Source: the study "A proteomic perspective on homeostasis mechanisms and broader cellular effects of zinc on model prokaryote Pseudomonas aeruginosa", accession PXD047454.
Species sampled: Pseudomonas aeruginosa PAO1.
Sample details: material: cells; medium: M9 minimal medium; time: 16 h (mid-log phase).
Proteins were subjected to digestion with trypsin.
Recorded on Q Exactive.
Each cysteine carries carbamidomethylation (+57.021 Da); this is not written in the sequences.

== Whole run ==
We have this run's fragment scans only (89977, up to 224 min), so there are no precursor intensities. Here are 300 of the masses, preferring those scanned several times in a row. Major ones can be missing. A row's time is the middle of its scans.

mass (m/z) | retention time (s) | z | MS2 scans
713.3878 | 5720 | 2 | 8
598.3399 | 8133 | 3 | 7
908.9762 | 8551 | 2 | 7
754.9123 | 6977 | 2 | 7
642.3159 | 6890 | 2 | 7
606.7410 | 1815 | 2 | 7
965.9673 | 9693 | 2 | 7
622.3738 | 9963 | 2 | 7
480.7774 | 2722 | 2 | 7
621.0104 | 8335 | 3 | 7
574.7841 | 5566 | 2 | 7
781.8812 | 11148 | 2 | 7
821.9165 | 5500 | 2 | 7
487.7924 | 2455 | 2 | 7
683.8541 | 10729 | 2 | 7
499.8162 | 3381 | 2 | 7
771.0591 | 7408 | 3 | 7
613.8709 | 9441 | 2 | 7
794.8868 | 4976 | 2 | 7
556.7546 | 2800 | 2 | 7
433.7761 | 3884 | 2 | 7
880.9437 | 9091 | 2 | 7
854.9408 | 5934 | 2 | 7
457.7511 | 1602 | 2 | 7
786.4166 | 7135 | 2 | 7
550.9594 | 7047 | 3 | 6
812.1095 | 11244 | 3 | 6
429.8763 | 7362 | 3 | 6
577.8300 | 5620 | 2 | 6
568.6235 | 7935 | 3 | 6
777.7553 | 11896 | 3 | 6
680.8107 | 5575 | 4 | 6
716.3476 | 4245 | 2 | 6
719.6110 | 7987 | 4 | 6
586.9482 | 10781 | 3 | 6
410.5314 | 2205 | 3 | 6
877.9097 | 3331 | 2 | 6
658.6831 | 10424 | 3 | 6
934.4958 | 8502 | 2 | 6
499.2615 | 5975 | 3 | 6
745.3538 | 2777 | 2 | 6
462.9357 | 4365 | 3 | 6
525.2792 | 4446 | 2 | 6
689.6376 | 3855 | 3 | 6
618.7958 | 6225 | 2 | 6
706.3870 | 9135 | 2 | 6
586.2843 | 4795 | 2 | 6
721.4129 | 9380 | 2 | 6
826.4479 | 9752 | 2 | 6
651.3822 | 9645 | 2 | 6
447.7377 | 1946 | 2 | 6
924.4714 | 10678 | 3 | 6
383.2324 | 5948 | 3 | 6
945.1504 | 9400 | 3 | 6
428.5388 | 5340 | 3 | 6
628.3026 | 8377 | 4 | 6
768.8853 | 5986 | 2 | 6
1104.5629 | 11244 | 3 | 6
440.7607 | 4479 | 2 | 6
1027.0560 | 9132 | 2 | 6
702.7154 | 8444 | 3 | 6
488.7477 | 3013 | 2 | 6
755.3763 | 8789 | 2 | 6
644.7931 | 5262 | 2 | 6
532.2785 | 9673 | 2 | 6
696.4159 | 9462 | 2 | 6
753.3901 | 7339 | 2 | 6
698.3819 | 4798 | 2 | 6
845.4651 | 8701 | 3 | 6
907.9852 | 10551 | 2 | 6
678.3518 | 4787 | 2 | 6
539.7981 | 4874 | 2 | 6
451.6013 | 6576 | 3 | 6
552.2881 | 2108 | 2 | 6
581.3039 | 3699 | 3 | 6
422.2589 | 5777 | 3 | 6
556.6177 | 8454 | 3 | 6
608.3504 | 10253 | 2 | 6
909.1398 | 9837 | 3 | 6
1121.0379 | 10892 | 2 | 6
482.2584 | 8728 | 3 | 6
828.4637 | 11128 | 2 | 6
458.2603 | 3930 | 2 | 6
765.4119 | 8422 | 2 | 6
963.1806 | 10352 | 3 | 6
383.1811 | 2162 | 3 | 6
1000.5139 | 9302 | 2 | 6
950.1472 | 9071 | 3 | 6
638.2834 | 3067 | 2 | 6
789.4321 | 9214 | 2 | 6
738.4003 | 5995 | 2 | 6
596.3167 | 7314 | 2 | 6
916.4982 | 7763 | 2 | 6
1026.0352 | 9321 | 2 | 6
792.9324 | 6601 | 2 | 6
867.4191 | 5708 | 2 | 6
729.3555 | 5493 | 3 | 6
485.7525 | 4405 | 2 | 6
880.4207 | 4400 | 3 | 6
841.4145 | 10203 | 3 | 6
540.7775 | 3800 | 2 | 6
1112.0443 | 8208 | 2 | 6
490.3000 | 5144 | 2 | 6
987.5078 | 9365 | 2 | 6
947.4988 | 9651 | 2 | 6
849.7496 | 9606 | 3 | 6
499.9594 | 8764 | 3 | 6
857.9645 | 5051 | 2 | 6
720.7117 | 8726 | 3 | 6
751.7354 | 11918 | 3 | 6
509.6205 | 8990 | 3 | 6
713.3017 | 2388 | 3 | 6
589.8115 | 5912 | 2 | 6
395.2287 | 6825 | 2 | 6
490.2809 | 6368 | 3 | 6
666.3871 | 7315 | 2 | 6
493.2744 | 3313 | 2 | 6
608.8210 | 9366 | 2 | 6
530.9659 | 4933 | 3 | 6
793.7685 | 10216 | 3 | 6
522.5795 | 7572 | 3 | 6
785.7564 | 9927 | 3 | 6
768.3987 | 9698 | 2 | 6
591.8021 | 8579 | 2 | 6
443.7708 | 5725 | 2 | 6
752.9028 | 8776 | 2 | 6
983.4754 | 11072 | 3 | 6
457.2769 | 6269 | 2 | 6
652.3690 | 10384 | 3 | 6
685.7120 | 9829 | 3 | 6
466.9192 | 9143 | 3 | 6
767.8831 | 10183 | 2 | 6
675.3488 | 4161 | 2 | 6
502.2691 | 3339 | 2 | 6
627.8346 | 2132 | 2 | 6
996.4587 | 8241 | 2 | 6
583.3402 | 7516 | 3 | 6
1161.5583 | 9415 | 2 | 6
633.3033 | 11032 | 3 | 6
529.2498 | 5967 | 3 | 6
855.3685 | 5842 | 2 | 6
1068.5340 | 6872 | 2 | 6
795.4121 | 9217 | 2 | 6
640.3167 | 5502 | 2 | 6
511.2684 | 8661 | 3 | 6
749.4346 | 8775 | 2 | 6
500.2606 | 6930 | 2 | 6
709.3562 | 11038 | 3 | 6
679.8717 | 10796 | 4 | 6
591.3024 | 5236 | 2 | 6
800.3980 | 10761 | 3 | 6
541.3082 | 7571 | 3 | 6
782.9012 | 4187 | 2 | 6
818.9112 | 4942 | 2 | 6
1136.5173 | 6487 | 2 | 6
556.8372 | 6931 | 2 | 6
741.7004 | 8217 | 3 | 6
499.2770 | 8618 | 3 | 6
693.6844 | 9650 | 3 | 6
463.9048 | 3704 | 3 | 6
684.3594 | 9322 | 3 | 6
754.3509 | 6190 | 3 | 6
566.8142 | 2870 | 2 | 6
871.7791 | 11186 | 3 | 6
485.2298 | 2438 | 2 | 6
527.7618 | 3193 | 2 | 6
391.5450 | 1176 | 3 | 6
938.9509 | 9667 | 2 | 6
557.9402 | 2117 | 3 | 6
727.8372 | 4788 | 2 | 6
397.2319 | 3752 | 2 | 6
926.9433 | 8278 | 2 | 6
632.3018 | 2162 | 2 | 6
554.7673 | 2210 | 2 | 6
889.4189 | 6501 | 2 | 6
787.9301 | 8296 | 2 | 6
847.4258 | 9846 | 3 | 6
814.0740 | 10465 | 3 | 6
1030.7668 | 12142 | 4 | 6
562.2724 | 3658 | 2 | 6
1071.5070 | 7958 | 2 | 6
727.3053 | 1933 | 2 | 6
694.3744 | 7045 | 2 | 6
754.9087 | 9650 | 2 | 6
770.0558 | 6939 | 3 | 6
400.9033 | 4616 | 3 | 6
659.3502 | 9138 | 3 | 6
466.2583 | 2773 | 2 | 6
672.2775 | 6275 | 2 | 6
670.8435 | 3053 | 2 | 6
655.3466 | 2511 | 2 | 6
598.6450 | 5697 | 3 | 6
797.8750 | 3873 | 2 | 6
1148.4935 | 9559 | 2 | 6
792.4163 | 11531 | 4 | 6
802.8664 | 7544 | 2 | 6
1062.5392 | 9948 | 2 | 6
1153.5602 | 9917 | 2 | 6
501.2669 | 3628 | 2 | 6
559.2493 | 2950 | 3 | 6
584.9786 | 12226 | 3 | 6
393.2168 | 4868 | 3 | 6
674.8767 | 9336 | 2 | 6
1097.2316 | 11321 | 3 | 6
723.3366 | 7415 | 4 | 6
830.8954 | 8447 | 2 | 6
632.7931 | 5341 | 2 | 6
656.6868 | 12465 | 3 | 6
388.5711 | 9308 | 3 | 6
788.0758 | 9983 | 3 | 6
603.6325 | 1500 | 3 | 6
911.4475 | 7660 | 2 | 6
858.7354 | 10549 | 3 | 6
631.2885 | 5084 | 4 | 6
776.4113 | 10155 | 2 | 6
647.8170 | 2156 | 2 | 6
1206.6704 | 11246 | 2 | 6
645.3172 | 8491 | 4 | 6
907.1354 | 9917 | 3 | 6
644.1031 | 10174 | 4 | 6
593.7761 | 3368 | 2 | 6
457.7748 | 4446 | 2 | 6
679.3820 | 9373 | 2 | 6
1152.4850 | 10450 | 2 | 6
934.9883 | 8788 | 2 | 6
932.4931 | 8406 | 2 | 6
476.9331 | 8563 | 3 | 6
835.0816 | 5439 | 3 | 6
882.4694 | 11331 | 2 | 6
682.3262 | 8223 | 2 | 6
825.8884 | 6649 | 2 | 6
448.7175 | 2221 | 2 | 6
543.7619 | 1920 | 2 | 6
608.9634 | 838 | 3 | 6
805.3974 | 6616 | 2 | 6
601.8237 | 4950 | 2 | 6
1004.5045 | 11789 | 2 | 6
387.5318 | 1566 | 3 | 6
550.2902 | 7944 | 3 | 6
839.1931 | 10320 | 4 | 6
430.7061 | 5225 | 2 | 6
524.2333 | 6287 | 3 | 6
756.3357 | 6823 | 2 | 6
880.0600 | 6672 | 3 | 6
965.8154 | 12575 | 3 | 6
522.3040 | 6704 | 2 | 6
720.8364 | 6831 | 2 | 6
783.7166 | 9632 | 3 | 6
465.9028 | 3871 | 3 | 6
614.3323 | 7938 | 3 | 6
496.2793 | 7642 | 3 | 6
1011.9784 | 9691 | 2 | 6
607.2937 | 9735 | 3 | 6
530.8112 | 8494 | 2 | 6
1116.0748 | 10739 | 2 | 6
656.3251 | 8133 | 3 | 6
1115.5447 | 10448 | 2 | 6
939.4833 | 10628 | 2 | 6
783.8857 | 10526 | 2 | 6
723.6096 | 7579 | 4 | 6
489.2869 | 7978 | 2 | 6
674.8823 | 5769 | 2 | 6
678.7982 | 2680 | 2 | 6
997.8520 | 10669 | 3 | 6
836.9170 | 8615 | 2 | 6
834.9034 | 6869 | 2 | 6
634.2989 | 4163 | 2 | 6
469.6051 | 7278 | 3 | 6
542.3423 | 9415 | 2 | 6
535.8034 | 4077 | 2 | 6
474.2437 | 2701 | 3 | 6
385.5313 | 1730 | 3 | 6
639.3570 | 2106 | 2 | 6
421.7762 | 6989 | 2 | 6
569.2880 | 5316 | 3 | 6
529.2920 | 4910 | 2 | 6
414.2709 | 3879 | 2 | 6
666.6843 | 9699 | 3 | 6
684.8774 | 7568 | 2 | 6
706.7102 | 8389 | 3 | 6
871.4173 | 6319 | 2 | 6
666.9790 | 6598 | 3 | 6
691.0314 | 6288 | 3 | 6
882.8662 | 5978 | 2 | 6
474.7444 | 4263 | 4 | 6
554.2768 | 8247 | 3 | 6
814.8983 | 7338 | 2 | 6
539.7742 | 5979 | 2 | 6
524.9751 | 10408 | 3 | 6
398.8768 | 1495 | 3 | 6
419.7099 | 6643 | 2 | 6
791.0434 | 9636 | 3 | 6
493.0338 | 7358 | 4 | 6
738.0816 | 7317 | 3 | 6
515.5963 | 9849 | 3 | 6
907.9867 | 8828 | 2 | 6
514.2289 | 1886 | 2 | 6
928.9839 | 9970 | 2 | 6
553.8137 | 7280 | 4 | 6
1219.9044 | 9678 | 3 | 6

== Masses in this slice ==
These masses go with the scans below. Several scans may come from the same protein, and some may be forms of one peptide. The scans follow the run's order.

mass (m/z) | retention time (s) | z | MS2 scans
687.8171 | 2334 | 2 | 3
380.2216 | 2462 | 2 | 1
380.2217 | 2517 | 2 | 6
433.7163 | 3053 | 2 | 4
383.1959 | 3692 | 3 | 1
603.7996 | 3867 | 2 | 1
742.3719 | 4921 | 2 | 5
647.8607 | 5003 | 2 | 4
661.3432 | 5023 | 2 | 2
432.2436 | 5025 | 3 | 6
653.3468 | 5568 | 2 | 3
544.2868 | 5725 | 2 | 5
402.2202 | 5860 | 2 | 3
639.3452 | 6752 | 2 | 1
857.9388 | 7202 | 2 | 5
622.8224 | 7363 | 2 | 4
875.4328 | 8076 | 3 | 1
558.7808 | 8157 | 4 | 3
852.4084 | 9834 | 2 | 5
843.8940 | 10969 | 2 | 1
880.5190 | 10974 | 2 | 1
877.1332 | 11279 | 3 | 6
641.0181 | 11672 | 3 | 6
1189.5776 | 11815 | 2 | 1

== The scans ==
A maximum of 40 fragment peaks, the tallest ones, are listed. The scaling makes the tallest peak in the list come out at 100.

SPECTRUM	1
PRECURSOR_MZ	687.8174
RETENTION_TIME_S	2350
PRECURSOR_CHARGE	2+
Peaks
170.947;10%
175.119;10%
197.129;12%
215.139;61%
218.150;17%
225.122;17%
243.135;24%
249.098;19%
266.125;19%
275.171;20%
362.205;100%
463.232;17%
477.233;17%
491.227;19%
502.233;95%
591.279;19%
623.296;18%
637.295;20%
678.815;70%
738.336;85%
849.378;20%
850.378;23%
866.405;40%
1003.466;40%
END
Best hit: ELEHQFNDSGAK
Reliability: 99%
Runners-up: none close
Source protein: Long-chain-fatty-acid--CoA ligase (fadD1, Q9HYU4)
Ion assignments:
* 218.150 = y2
* 275.171 = y3
* 362.205 = y4
* 477.233 = y5
* 591.279 = y6
* 738.336 = y7
* 866.405 = y8
* 1003.466 = y9
* 502.233 = y9 2+
* 623.296 = y11 2+
* 243.135 = b2
* 637.295 = b5
* 849.378 = y8-NH3
* 225.122 = b2-H2O
* 491.227 = b4-H2O
* 215.139 = a2
* 678.815 = precursor-H2O 2+
* 266.125 = int HQ

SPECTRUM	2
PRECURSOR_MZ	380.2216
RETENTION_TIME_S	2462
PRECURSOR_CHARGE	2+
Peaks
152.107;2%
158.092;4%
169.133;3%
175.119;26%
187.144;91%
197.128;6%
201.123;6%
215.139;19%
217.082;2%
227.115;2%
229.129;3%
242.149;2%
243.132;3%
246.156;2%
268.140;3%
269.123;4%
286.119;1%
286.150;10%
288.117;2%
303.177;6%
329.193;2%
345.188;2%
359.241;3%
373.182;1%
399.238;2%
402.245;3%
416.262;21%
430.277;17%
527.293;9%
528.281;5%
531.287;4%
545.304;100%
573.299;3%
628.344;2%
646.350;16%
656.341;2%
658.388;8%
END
Best hit: LTDALAR
Reliability: 95%
Runners-up: none close
Source protein: Long-chain-fatty-acid--CoA ligase (fadD1, Q9HYU4)
Ion assignments:
* 175.119 = y1
* 246.156 = y2
* 359.241 = y3
* 430.277 = y4
* 545.304 = y5
* 646.350 = y6
* 215.139 = b2
* 158.092 = y1-NH3
* 229.129 = y2-NH3
* 527.293 = y5-H2O
* 528.281 = y5-NH3
* 628.344 = y6-H2O
* 197.128 = b2-H2O
* 187.144 = a2
* 217.082 = int TD
* 288.117 = int TDA

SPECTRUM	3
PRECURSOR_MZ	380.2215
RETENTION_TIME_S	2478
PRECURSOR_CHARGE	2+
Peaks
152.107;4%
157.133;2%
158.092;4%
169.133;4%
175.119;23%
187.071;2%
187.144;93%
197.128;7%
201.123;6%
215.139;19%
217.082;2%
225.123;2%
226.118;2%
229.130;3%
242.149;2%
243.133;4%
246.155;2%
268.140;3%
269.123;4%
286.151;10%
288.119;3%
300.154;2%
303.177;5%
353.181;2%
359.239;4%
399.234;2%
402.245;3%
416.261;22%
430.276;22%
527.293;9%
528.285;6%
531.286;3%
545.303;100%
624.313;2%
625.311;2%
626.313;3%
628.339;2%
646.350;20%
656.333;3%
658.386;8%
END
The same precursor as scan 2 and at about the same time. The peaks in common include scan 2's b2, y1, y2, y3, y4, y5 and y6.
Best hit: LTDALAR
Reliability: 95%
Runners-up: none close
Source protein: Long-chain-fatty-acid--CoA ligase (fadD1, Q9HYU4)
Ion assignments:
* 175.119 = y1
* 246.155 = y2
* 359.239 = y3
* 430.276 = y4
* 545.303 = y5
* 646.350 = y6
* 215.139 = b2
* 158.092 = y1-NH3
* 229.130 = y2-NH3
* 527.293 = y5-H2O
* 628.339 = y6-H2O
* 197.128 = b2-H2O
* 187.144 = a2
* 187.071 = int DA
* 217.082 = int TD
* 288.119 = int TDA
* 300.154 = int DAL

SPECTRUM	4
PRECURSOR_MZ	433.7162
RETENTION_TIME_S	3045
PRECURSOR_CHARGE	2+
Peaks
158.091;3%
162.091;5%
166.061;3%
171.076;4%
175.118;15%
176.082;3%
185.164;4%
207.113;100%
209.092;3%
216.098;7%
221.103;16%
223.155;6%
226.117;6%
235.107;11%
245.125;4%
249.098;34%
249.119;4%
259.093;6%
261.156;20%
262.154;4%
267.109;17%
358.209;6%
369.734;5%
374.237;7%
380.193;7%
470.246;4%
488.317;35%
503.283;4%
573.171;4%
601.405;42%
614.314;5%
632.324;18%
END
Best hit: SFEELNK
Reliability: 98%
Runners-up: none close
Source protein: PepSY domain-containing protein (PA2659, Q9I0H9)
Ion assignments:
* 261.156 = y2
* 374.237 = y3
* 503.283 = y4
* 632.324 = y5
* 235.107 = b2
* 614.314 = y5-H2O
* 207.113 = a2
* 259.093 = int EE

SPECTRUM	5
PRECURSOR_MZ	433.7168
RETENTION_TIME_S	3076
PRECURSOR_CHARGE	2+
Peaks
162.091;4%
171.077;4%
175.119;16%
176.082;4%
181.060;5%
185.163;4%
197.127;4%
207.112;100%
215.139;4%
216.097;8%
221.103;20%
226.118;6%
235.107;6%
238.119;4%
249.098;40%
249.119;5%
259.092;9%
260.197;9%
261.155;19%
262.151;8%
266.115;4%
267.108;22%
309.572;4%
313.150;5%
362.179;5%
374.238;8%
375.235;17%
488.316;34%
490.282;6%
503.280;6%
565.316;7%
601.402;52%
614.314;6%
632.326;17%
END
The same precursor as scan 4. Shared peaks include scan 4's b2, y2, y3, y4 and y5.
Best hit: SFEELNK
Reliability: 95%
Runners-up: none close
Source protein: PepSY domain-containing protein (PA2659, Q9I0H9)
Ion assignments:
* 261.155 = y2
* 374.238 = y3
* 503.280 = y4
* 632.326 = y5
* 235.107 = b2
* 614.314 = y5-H2O
* 207.112 = a2

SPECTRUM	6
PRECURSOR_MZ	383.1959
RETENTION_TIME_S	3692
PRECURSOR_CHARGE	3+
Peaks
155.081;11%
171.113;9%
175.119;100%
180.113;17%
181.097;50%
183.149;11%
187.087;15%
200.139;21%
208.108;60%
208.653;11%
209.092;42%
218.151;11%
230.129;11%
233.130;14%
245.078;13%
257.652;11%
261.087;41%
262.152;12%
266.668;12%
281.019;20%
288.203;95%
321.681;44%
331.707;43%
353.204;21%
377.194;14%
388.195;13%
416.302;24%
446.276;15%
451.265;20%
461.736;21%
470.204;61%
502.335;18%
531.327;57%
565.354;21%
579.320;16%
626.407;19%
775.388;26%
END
Best hit: QPFDEDKLR
Reliability: 99%
Runners-up: none close
Source protein: Transcriptional repressor NrdR (nrdR, Q9HWX1)
Ion assignments:
* 175.119 = y1
* 288.203 = y2
* 416.302 = y3
* 208.653 = y3 2+
* 531.327 = y4
* 775.388 = y6
* 388.195 = y6 2+
* 461.736 = y7 2+
* 200.139 = y3-NH3 2+
* 257.652 = y4-NH3 2+
* 321.681 = y5-H2O 2+
* 208.108 = b2-H2O
* 209.092 = b2-NH3
* 470.204 = b4-H2O
* 377.194 = precursor-H2O 3+
* 245.078 = int DE

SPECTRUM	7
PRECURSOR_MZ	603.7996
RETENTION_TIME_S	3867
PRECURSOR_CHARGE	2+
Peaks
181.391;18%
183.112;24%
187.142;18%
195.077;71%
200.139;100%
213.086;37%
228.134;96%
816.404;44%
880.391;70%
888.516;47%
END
Best hit: NLVANM[Oxidation]LQCK
Reliability: 60%
Runners-up: none close
Source protein: Long-chain-fatty-acid--CoA ligase (fadD1, Q9HYU4), if the peptide is right
Ion assignments:
* 880.391 = y7
* 228.134 = b2
* 816.404 = y7-CH4SO
* 200.139 = a2

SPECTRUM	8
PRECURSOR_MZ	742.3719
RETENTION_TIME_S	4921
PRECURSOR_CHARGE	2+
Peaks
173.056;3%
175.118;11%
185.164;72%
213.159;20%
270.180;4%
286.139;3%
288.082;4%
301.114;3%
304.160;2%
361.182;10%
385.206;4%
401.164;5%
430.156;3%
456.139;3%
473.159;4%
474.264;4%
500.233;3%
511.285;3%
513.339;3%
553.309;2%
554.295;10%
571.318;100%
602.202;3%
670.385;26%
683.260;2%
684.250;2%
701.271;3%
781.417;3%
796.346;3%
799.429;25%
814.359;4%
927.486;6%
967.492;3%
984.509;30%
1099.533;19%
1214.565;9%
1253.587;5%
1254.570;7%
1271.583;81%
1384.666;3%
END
Best hit: VIGDDGQEVPLGER
Reliability: 99%
Runners-up: none close
Source protein: Long-chain-fatty-acid--CoA ligase (fadD1, Q9HYU4)
Ion assignments:
* 175.118 = y1
* 304.160 = y2
* 361.182 = y3
* 474.264 = y4
* 571.318 = y5
* 670.385 = y6
* 799.429 = y7
* 927.486 = y8
* 984.509 = y9
* 1099.533 = y10
* 1214.565 = y11
* 1271.583 = y12
* 1384.666 = y13
* 213.159 = b2
* 270.180 = b3
* 385.206 = b4
* 500.233 = b5
* 814.359 = b8
* 553.309 = y5-H2O
* 554.295 = y5-NH3
* 781.417 = y7-H2O
* 796.346 = b8-H2O
* 185.164 = a2
* 173.056 = int GD
* 286.139 = int IGD
* 288.082 = int GDD
* 301.114 = int DGQ
* 401.164 = int IGDD
* 430.156 = int DGQE

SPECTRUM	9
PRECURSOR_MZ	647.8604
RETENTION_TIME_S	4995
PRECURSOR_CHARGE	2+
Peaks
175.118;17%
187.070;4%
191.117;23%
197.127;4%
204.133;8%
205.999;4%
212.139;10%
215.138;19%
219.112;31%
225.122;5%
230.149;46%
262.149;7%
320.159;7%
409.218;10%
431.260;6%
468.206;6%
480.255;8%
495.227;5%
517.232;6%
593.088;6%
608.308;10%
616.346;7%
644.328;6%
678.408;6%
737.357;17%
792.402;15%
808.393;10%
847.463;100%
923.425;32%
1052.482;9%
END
Best hit: FATKPAFTNLGK
Reliability: 99%
Runners-up: none close
Source protein: Long-chain-fatty-acid--CoA ligase (fadD1, Q9HYU4)
Ion assignments:
* 204.133 = y2
* 431.260 = y4
* 847.463 = y8
* 219.112 = b2
* 320.159 = b3
* 616.346 = b6
* 191.117 = a2
* 212.139 = int TK-H2O
* 230.149 = int TK
Looks chimeric with: ELQDAEQAFSR/2 at m/z 647.30, with y1 175.118, y2 262.149, y3 409.218, y4 480.255, y5 608.308, y6 737.357, y7 808.393

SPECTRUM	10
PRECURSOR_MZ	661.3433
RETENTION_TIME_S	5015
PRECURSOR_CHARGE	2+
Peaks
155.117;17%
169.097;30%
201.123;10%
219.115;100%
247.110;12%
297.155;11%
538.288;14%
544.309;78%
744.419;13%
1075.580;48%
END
Best hit: M[Oxidation]VPAYSLPQATK
Reliability: 90%
Runners-up: none close
Source protein: Long-chain-fatty-acid--CoA ligase (fadD1, Q9HYU4)
Ion assignments:
* 544.309 = y5
* 744.419 = y7
* 1075.580 = y10
* 538.288 = y10 2+
* 247.110 = b2
* 219.115 = a2
* 169.097 = int PA
* 201.123 = int SL
* 297.155 = int PQA

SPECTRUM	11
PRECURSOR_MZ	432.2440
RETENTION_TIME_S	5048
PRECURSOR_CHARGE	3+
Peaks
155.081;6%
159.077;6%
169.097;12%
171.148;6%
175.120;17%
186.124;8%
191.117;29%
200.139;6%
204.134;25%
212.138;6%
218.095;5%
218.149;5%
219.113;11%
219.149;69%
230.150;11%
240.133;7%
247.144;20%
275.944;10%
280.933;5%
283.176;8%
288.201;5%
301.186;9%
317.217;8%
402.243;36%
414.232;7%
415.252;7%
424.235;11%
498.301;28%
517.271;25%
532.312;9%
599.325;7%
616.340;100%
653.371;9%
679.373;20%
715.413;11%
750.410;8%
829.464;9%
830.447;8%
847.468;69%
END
Same neutral mass as scan 9, at another charge. Shared peaks include that scan's b2, b6, y2 and y8.
Best hit: FATKPAFTNLGK
Reliability: 99%
Runners-up: none close
Source protein: Long-chain-fatty-acid--CoA ligase (fadD1, Q9HYU4)
Ion assignments:
* 204.134 = y2
* 317.217 = y3
* 532.312 = y5
* 679.373 = y6
* 750.410 = y7
* 847.468 = y8
* 424.235 = y8 2+
* 219.113 = b2
* 616.340 = b6
* 186.124 = y2-H2O
* 414.232 = y4-NH3
* 830.447 = y8-NH3
* 191.117 = a2
* 169.097 = int PA
* 212.138 = int TK-H2O
* 230.150 = int TK
* 283.176 = int ATK-H2O
* 301.186 = int ATK

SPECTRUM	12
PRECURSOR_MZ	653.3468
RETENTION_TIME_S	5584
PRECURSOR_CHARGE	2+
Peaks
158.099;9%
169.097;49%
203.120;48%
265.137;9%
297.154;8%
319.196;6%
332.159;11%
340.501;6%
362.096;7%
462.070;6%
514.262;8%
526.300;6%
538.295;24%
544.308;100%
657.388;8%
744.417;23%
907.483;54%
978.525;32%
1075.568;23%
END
Relative to scan 10, the neutral mass is about 15.99 Da lighter. The peaks in common include that scan's y5, y7, y10 and y10 2+.
Best hit: MVPAYSLPQATK
Reliability: 99%
Runners-up: none close
Source protein: Long-chain-fatty-acid--CoA ligase (fadD1, Q9HYU4)
Ion assignments:
* 319.196 = y3
* 544.308 = y5
* 657.388 = y6
* 744.417 = y7
* 907.483 = y8
* 978.525 = y9
* 1075.568 = y10
* 538.295 = y10 2+
* 526.300 = y5-H2O
* 203.120 = a2
* 169.097 = int PA
* 297.154 = int PQA
* 332.159 = int PAY

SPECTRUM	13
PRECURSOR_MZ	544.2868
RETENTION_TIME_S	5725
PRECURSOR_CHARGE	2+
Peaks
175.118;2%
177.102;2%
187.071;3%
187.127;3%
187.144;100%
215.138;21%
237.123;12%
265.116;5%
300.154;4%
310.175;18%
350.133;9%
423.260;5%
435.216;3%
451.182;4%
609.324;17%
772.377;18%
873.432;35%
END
Best hit: TLTYGELYK
Reliability: 99%
Runners-up: none close
Source protein: Long-chain-fatty-acid--CoA ligase (fadD1, Q9HYU4)
Ion assignments:
* 310.175 = y2
* 423.260 = y3
* 609.324 = y5
* 772.377 = y6
* 873.432 = y7
* 215.138 = b2
* 187.144 = a2
* 187.071 = int GE
* 237.123 = int TY-CO
* 265.116 = int TY
* 300.154 = int GEL
* 350.133 = int YGE
* 451.182 = int TYGE

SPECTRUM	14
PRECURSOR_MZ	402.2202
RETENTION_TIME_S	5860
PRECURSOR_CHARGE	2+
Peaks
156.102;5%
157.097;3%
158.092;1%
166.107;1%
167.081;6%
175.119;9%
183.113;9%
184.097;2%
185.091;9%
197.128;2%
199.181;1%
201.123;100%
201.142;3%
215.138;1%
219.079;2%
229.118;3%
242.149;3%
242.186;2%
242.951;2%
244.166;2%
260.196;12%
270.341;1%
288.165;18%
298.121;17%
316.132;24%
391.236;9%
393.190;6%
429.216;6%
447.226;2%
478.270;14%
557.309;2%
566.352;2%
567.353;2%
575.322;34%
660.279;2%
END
Best hit: DLPSMLK
Reliability: 95%
Runners-up: none close
Source protein: Long-chain-fatty-acid--CoA ligase (fadD1, Q9HYU4)
Ion assignments:
* 260.196 = y2
* 391.236 = y3
* 478.270 = y4
* 575.322 = y5
* 288.165 = y5 2+
* 229.118 = b2
* 242.186 = y2-H2O
* 557.309 = y5-H2O
* 201.123 = a2
* 157.097 = int PS-CO
* 167.081 = int PS-H2O
* 185.091 = int PS
* 219.079 = int SM
* 298.121 = int PSM-H2O
* 316.132 = int PSM
* 429.216 = int LPSM

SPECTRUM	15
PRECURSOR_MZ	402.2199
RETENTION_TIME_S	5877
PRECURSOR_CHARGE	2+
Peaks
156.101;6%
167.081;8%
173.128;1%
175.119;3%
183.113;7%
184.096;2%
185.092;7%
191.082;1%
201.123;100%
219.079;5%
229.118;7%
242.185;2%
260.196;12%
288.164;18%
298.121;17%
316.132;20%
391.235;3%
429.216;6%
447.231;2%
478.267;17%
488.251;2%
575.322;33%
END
Same precursor as scan 14 and at about the same time. Recurring here: that scan's b2, y2, y3, y4, y5 and y5 2+.
Best hit: DLPSMLK
Reliability: 98%
Runners-up: none close
Source protein: Long-chain-fatty-acid--CoA ligase (fadD1, Q9HYU4)
Ion assignments:
* 260.196 = y2
* 391.235 = y3
* 478.267 = y4
* 575.322 = y5
* 288.164 = y5 2+
* 229.118 = b2
* 242.185 = y2-H2O
* 201.123 = a2
* 167.081 = int PS-H2O
* 185.092 = int PS
* 219.079 = int SM
* 298.121 = int PSM-H2O
* 316.132 = int PSM
* 429.216 = int LPSM

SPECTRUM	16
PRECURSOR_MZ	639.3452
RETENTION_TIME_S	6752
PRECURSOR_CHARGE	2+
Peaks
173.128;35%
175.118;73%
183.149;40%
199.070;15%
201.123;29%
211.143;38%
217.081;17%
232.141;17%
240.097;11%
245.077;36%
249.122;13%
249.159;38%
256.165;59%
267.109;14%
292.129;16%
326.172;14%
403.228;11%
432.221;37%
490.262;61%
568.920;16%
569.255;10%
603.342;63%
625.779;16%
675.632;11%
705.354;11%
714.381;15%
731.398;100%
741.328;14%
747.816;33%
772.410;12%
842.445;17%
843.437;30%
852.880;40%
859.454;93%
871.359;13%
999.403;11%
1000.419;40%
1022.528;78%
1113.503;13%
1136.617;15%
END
Best hit: AALYQQLSIDR
Reliability: 99%
Runners-up: none close
Source protein: catalase (PA1940, Q9I2G4)
Ion assignments:
* 175.118 = y1
* 403.228 = y3
* 490.262 = y4
* 603.342 = y5
* 731.398 = y6
* 859.454 = y7
* 1022.528 = y8
* 256.165 = b3
* 714.381 = y6-NH3
* 842.445 = y7-NH3
* 173.128 = int LS-CO
* 201.123 = int LS
* 292.129 = int YQ

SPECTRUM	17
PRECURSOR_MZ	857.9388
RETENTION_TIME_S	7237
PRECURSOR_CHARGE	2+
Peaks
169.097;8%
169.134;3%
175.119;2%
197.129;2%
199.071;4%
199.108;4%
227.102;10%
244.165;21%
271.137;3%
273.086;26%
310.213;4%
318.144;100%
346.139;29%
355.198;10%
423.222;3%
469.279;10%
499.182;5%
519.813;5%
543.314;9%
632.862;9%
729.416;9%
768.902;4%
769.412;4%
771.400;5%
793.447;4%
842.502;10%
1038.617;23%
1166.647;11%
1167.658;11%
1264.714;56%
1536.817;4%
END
Best hit: no confident match

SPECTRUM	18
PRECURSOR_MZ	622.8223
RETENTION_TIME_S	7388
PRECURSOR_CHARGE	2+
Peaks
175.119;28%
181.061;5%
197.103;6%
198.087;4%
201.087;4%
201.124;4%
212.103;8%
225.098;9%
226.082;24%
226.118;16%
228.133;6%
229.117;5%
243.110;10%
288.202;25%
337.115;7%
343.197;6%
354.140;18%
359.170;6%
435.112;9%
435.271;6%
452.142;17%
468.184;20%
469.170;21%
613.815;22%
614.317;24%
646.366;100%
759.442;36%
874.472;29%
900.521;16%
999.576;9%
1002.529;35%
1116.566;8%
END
Best hit: QNQDLPNFLR
Reliability: 99%
Runners-up: none close
Source protein: catalase (PA1940, Q9I2G4)
Ion assignments:
* 175.119 = y1
* 288.202 = y2
* 435.271 = y3
* 646.366 = y5
* 759.442 = y6
* 874.472 = y7
* 1002.529 = y8
* 1116.566 = y9
* 243.110 = b2
* 225.098 = b2-H2O
* 226.082 = b2-NH3
* 354.140 = b3-NH3
* 468.184 = b4-H2O
* 469.170 = b4-NH3
* 613.815 = precursor-H2O 2+
* 614.317 = precursor-NH3 2+
* 201.124 = int DL-CO
* 212.103 = int PN
* 229.117 = int DL
* 359.170 = int PNF

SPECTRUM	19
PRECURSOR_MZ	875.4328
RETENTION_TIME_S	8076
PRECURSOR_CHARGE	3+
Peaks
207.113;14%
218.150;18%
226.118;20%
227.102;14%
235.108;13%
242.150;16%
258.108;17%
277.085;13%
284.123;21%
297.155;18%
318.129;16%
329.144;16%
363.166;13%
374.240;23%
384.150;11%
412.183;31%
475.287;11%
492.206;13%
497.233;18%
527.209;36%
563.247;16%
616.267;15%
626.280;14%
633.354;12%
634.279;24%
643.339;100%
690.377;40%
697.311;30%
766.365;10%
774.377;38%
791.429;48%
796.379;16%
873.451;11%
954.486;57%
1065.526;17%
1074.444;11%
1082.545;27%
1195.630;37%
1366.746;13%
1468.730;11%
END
Best hit: SFQEAAPQADDVAVLQYTGGTTGVAK
Reliability: 99%
Runners-up: none close
Source protein: Long-chain-fatty-acid--CoA ligase (fadD1, Q9HYU4)
Ion assignments:
* 218.150 = y2
* 374.240 = y4
* 475.287 = y5
* 633.354 = y7
* 690.377 = y8
* 791.429 = y9
* 954.486 = y10
* 1082.545 = y11
* 1195.630 = y12
* 235.108 = b2
* 363.166 = b3
* 492.206 = b4
* 563.247 = b5
* 634.279 = b6
* 1065.526 = y11-NH3
* 616.267 = b6-H2O
* 207.113 = a2
* 226.118 = int PQ
* 242.150 = int LQ
* 258.108 = int QE
* 297.155 = int APQ
* 329.144 = int QEA
* 412.183 = int PQAD
* 527.209 = int PQADD
* 626.280 = int PQADDV
Looks chimeric with: TTDVTGNCELPEGVEM[Oxidation]VMPGDNIK/3 at m/z 874.73, with b3 318.129, y6 643.339, y7 774.377, y8 873.451

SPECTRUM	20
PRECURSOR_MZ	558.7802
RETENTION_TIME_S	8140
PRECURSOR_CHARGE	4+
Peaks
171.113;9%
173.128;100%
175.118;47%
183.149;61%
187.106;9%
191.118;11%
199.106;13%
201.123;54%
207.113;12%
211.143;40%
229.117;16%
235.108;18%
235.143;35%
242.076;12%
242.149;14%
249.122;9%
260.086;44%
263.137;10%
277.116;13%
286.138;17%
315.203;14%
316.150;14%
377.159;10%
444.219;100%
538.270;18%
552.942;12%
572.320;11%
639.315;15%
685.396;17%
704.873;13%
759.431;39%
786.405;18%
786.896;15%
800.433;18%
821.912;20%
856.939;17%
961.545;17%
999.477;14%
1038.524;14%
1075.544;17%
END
Best hit: LSGDFAAYLQQHTDLKPGDR
Reliability: 90%
Runners-up: none close
Source protein: Long-chain-fatty-acid--CoA ligase (fadD1, Q9HYU4)
Ion assignments:
* 175.118 = y1
* 444.219 = y4
* 572.320 = y5
* 685.396 = y6
* 800.433 = y7
* 1038.524 = y9
* 856.939 = y15 2+
* 201.123 = b2
* 639.315 = y11-NH3 2+
* 173.128 = a2
* 207.113 = int AY-CO
* 229.117 = int DL
* 235.108 = int AY
* 242.076 = int SGD-H2O
* 242.149 = int LQ
* 260.086 = int SGD

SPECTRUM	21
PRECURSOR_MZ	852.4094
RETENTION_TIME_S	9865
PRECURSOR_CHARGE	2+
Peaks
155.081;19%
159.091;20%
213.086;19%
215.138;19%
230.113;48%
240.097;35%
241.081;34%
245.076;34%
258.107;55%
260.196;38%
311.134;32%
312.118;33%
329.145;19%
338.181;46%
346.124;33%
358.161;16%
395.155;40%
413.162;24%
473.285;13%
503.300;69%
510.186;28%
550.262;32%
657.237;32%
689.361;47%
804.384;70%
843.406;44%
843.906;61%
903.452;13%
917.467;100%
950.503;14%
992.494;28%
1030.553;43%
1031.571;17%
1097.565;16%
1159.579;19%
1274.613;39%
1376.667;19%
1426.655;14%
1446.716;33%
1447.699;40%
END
Best hit: QEATDEILDADGWLK
Reliability: 99%
Runners-up: none close
Source protein: Long-chain-fatty-acid--CoA ligase (fadD1, Q9HYU4)
Ion assignments:
* 260.196 = y2
* 503.300 = y4
* 689.361 = y6
* 804.384 = y7
* 917.467 = y8
* 1030.553 = y9
* 1159.579 = y10
* 1274.613 = y11
* 1446.716 = y13
* 258.107 = b2
* 329.145 = b3
* 240.097 = b2-H2O
* 241.081 = b2-NH3
* 311.134 = b3-H2O
* 312.118 = b3-NH3
* 413.162 = b4-NH3
* 657.237 = b6-NH3
* 230.113 = a2
* 843.406 = precursor-H2O 2+
* 843.906 = precursor-NH3 2+
* 245.076 = int DE
* 346.124 = int TDE
* 358.161 = int DEI
* 159.091 = imm(W)

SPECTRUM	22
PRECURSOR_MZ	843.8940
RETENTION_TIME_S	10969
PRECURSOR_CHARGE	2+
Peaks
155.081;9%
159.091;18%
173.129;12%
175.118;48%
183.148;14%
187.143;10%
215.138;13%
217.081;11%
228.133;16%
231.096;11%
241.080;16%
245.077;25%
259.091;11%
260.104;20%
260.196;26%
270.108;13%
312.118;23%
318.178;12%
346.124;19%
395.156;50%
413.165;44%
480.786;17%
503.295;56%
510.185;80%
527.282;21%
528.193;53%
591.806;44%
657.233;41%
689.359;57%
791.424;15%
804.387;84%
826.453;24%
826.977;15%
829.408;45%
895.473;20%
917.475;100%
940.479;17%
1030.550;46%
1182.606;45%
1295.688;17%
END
Against scan 21, this peptide measures about 17.03 Da lighter. The peaks in common include scan 21's y2, y4, y6, y7, y8 and y9. Shifted by that mass: scan 21's b2 to 241.080, b3 to 312.118.
Best hit: [Gln->pyro-Glu]-QEATDEILDADGWLK
Reliability: 99%
Runners-up: none close
Source protein: Long-chain-fatty-acid--CoA ligase (fadD1, Q9HYU4)
Ion assignments:
* 260.196 = y2
* 503.295 = y4
* 689.359 = y6
* 804.387 = y7
* 917.475 = y8
* 1030.550 = y9
* 241.080 = b2
* 312.118 = b3
* 413.165 = b4
* 528.193 = b5
* 657.233 = b6
* 395.156 = b4-H2O
* 510.185 = b5-H2O
* 217.081 = int TD
* 245.077 = int DE
* 346.124 = int TDE
* 159.091 = imm(W)

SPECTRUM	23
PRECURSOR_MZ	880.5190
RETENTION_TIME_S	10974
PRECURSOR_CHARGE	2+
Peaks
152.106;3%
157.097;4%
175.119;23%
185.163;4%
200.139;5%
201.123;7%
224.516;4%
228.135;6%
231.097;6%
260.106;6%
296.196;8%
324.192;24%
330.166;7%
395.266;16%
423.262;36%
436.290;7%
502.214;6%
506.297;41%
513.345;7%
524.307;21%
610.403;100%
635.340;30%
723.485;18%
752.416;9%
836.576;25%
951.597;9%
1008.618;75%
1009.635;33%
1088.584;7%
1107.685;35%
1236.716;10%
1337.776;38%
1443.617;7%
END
Best hit: [Gln->pyro-Glu]-QVIVTEVGDILPPLKR
Reliability: 99%
Runners-up: none close
Source protein: Long-chain-fatty-acid--CoA ligase (fadD1, Q9HYU4)
Ion assignments:
* 175.119 = y1
* 513.345 = y4
* 610.403 = y5
* 723.485 = y6
* 836.576 = y7
* 951.597 = y8
* 1008.618 = y9
* 1107.685 = y10
* 1337.776 = y12
* 324.192 = b3
* 423.262 = b4
* 524.307 = b5
* 752.416 = b7
* 506.297 = b5-H2O
* 635.340 = b6-H2O
* 296.196 = a3
* 395.266 = a4
* 157.097 = int VG
* 201.123 = int VT
* 231.097 = int TE
* 330.166 = int VTE
* 436.290 = int PPLK

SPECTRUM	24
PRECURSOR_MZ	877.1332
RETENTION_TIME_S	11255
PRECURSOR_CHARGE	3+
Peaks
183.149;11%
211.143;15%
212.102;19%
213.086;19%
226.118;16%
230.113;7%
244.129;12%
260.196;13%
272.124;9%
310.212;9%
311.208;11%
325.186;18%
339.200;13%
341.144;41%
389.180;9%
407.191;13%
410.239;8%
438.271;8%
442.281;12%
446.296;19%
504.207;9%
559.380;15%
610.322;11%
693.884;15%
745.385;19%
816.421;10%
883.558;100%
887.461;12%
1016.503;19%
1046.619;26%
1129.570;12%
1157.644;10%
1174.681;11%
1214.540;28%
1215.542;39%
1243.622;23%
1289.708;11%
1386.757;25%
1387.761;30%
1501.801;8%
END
Best hit: DKYPAGIAAEINPDQYPNILSVLK
Reliability: 99%
Runners-up: none close
Source protein: Long-chain-fatty-acid--CoA ligase (fadD1, Q9HYU4)
Ion assignments:
* 260.196 = y2
* 446.296 = y4
* 559.380 = y5
* 883.558 = y8
* 442.281 = y8 2+
* 1046.619 = y9
* 1174.681 = y10
* 1289.708 = y11
* 1386.757 = y12
* 693.884 = y12 2+
* 244.129 = b2
* 407.191 = b3
* 745.385 = b7
* 816.421 = b8
* 887.461 = b9
* 1016.503 = b10
* 1243.622 = b12
* 1157.644 = y10-NH3
* 226.118 = b2-H2O
* 389.180 = b3-H2O
* 212.102 = int NP
* 213.086 = int PD
* 272.124 = int AAE
* 325.186 = int INP
* 339.200 = int PAGI
* 341.144 = int PDQ
* 410.239 = int PAGIA
* 438.271 = int PNIL
* 504.207 = int PDQY
* 1387.761 = y12 isotope

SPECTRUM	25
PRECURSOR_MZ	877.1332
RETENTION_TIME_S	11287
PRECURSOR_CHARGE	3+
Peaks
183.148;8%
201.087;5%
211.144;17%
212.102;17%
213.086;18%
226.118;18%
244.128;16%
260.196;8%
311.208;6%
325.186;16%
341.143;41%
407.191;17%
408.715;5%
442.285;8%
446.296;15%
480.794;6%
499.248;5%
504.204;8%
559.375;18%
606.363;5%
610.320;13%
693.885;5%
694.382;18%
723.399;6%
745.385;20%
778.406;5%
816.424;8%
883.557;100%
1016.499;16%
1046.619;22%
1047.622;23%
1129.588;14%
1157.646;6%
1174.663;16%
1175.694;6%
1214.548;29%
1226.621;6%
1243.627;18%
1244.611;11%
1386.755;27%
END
Same precursor as scan 24. Recurring here: that scan's y2, y4, y5, y8, y8 2+, y9, y12 and y12 2+.
Best hit: DKYPAGIAAEINPDQYPNILSVLK
Reliability: 99%
Runners-up: none close
Source protein: Long-chain-fatty-acid--CoA ligase (fadD1, Q9HYU4)
Ion assignments:
* 260.196 = y2
* 446.296 = y4
* 559.375 = y5
* 883.557 = y8
* 442.285 = y8 2+
* 1046.619 = y9
* 1386.755 = y12
* 693.885 = y12 2+
* 244.128 = b2
* 407.191 = b3
* 745.385 = b7
* 816.424 = b8
* 408.715 = b8 2+
* 1016.499 = b10
* 1129.588 = b11
* 1243.627 = b12
* 1157.646 = y10-NH3
* 226.118 = b2-H2O
* 201.087 = int AE
* 212.102 = int NP
* 213.086 = int PD
* 325.186 = int INP
* 341.143 = int PDQ
* 504.204 = int PDQY
* 1047.622 = y9 isotope

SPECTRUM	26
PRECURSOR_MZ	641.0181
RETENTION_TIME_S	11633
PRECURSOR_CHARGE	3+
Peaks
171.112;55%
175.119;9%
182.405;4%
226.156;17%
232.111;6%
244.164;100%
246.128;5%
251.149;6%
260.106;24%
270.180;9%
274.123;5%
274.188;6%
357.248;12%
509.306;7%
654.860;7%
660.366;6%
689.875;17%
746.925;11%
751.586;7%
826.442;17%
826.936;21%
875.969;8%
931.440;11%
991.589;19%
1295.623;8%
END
Best hit: AVVCLANMAHLVEGVLPK
Reliability: 90%
Runners-up: none close
Source protein: Long-chain-fatty-acid--CoA ligase (fadD1, Q9HYU4)
Ion assignments:
* 244.164 = y2
* 357.248 = y3
* 991.589 = y9
* 689.875 = y13 2+
* 875.969 = y16 2+
* 171.112 = b2
* 270.180 = b3
* 226.156 = y2-H2O
* 232.111 = int VC-CO
* 246.128 = int CL-CO
* 251.149 = int HL
* 260.106 = int VC
* 274.123 = int CL

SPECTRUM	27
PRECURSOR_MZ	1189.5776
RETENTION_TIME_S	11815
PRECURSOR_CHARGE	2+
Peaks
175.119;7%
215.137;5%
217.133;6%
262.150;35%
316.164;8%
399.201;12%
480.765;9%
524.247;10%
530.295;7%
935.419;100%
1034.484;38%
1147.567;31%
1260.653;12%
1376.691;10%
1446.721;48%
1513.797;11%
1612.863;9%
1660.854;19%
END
Best hit: ESDAPFATIADIIVPAQDFDSR
Reliability: 90%
Runners-up: none close
Source protein: catalase (PA1940, Q9I2G4)
Ion assignments:
* 175.119 = y1
* 262.150 = y2
* 524.247 = y4
* 935.419 = y8
* 1034.484 = y9
* 1147.567 = y10
* 1260.653 = y11
* 1446.721 = y13
* 1660.854 = y15
* 215.137 = int TI
* 316.164 = int APF
* 530.295 = int PFATI

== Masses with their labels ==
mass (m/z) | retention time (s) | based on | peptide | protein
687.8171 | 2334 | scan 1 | ELEHQFNDSGAK | fadD1
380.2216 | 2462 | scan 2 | LTDALAR | fadD1
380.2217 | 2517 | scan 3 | LTDALAR | fadD1
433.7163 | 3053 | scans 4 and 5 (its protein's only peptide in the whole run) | SFEELNK | PepSY domain-containing protein (Q9I0H9) (rests on one peptide)
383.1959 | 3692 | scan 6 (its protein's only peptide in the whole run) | QPFDEDKLR | nrdR (rests on one peptide)
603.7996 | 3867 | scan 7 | NLVANM[Oxidation]LQCK (uncertain) | fadD1, if the peptide is right
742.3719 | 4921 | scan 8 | VIGDDGQEVPLGER | fadD1
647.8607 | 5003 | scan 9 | FATKPAFTNLGK | fadD1
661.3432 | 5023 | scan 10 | M[Oxidation]VPAYSLPQATK | fadD1
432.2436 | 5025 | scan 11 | FATKPAFTNLGK | fadD1
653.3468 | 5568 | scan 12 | MVPAYSLPQATK | fadD1
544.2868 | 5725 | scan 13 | TLTYGELYK | fadD1
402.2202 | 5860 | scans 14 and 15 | DLPSMLK | fadD1
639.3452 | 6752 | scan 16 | AALYQQLSIDR | catalase (Q9I2G4)
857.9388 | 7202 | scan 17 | unassigned | -
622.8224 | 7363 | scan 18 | QNQDLPNFLR | catalase (Q9I2G4)
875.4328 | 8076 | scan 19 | SFQEAAPQADDVAVLQYTGGTTGVAK | fadD1
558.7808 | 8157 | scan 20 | LSGDFAAYLQQHTDLKPGDR | fadD1
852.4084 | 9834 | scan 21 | QEATDEILDADGWLK | fadD1
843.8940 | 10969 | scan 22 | [Gln->pyro-Glu]-QEATDEILDADGWLK | fadD1
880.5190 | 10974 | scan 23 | [Gln->pyro-Glu]-QVIVTEVGDILPPLKR | fadD1
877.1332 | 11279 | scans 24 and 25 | DKYPAGIAAEINPDQYPNILSVLK | fadD1
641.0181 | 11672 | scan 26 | AVVCLANMAHLVEGVLPK | fadD1
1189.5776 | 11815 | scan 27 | ESDAPFATIADIIVPAQDFDSR | catalase (Q9I2G4)

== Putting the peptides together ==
- Scans 1, 2, 3, 8, 9, 10, 11, 12, 13, 14, 15, 19, 20, 21, 22, 23, 24, 25 and 26: 13 peptides of Long-chain-fatty-acid--CoA ligase (fadD1, Q9HYU4). These scans cover residues 8-31, 37-77, 113-142, 147-162, 175-193, 198-223, 288-294, 391-404 and 422-436 of its 562 residues. Scan 7 may belong here too.
- Scans 16, 18 and 27: 3 peptides of catalase (PA1940, Q9I2G4). These scans cover residues 263-283 and 312-333 of its 379 residues.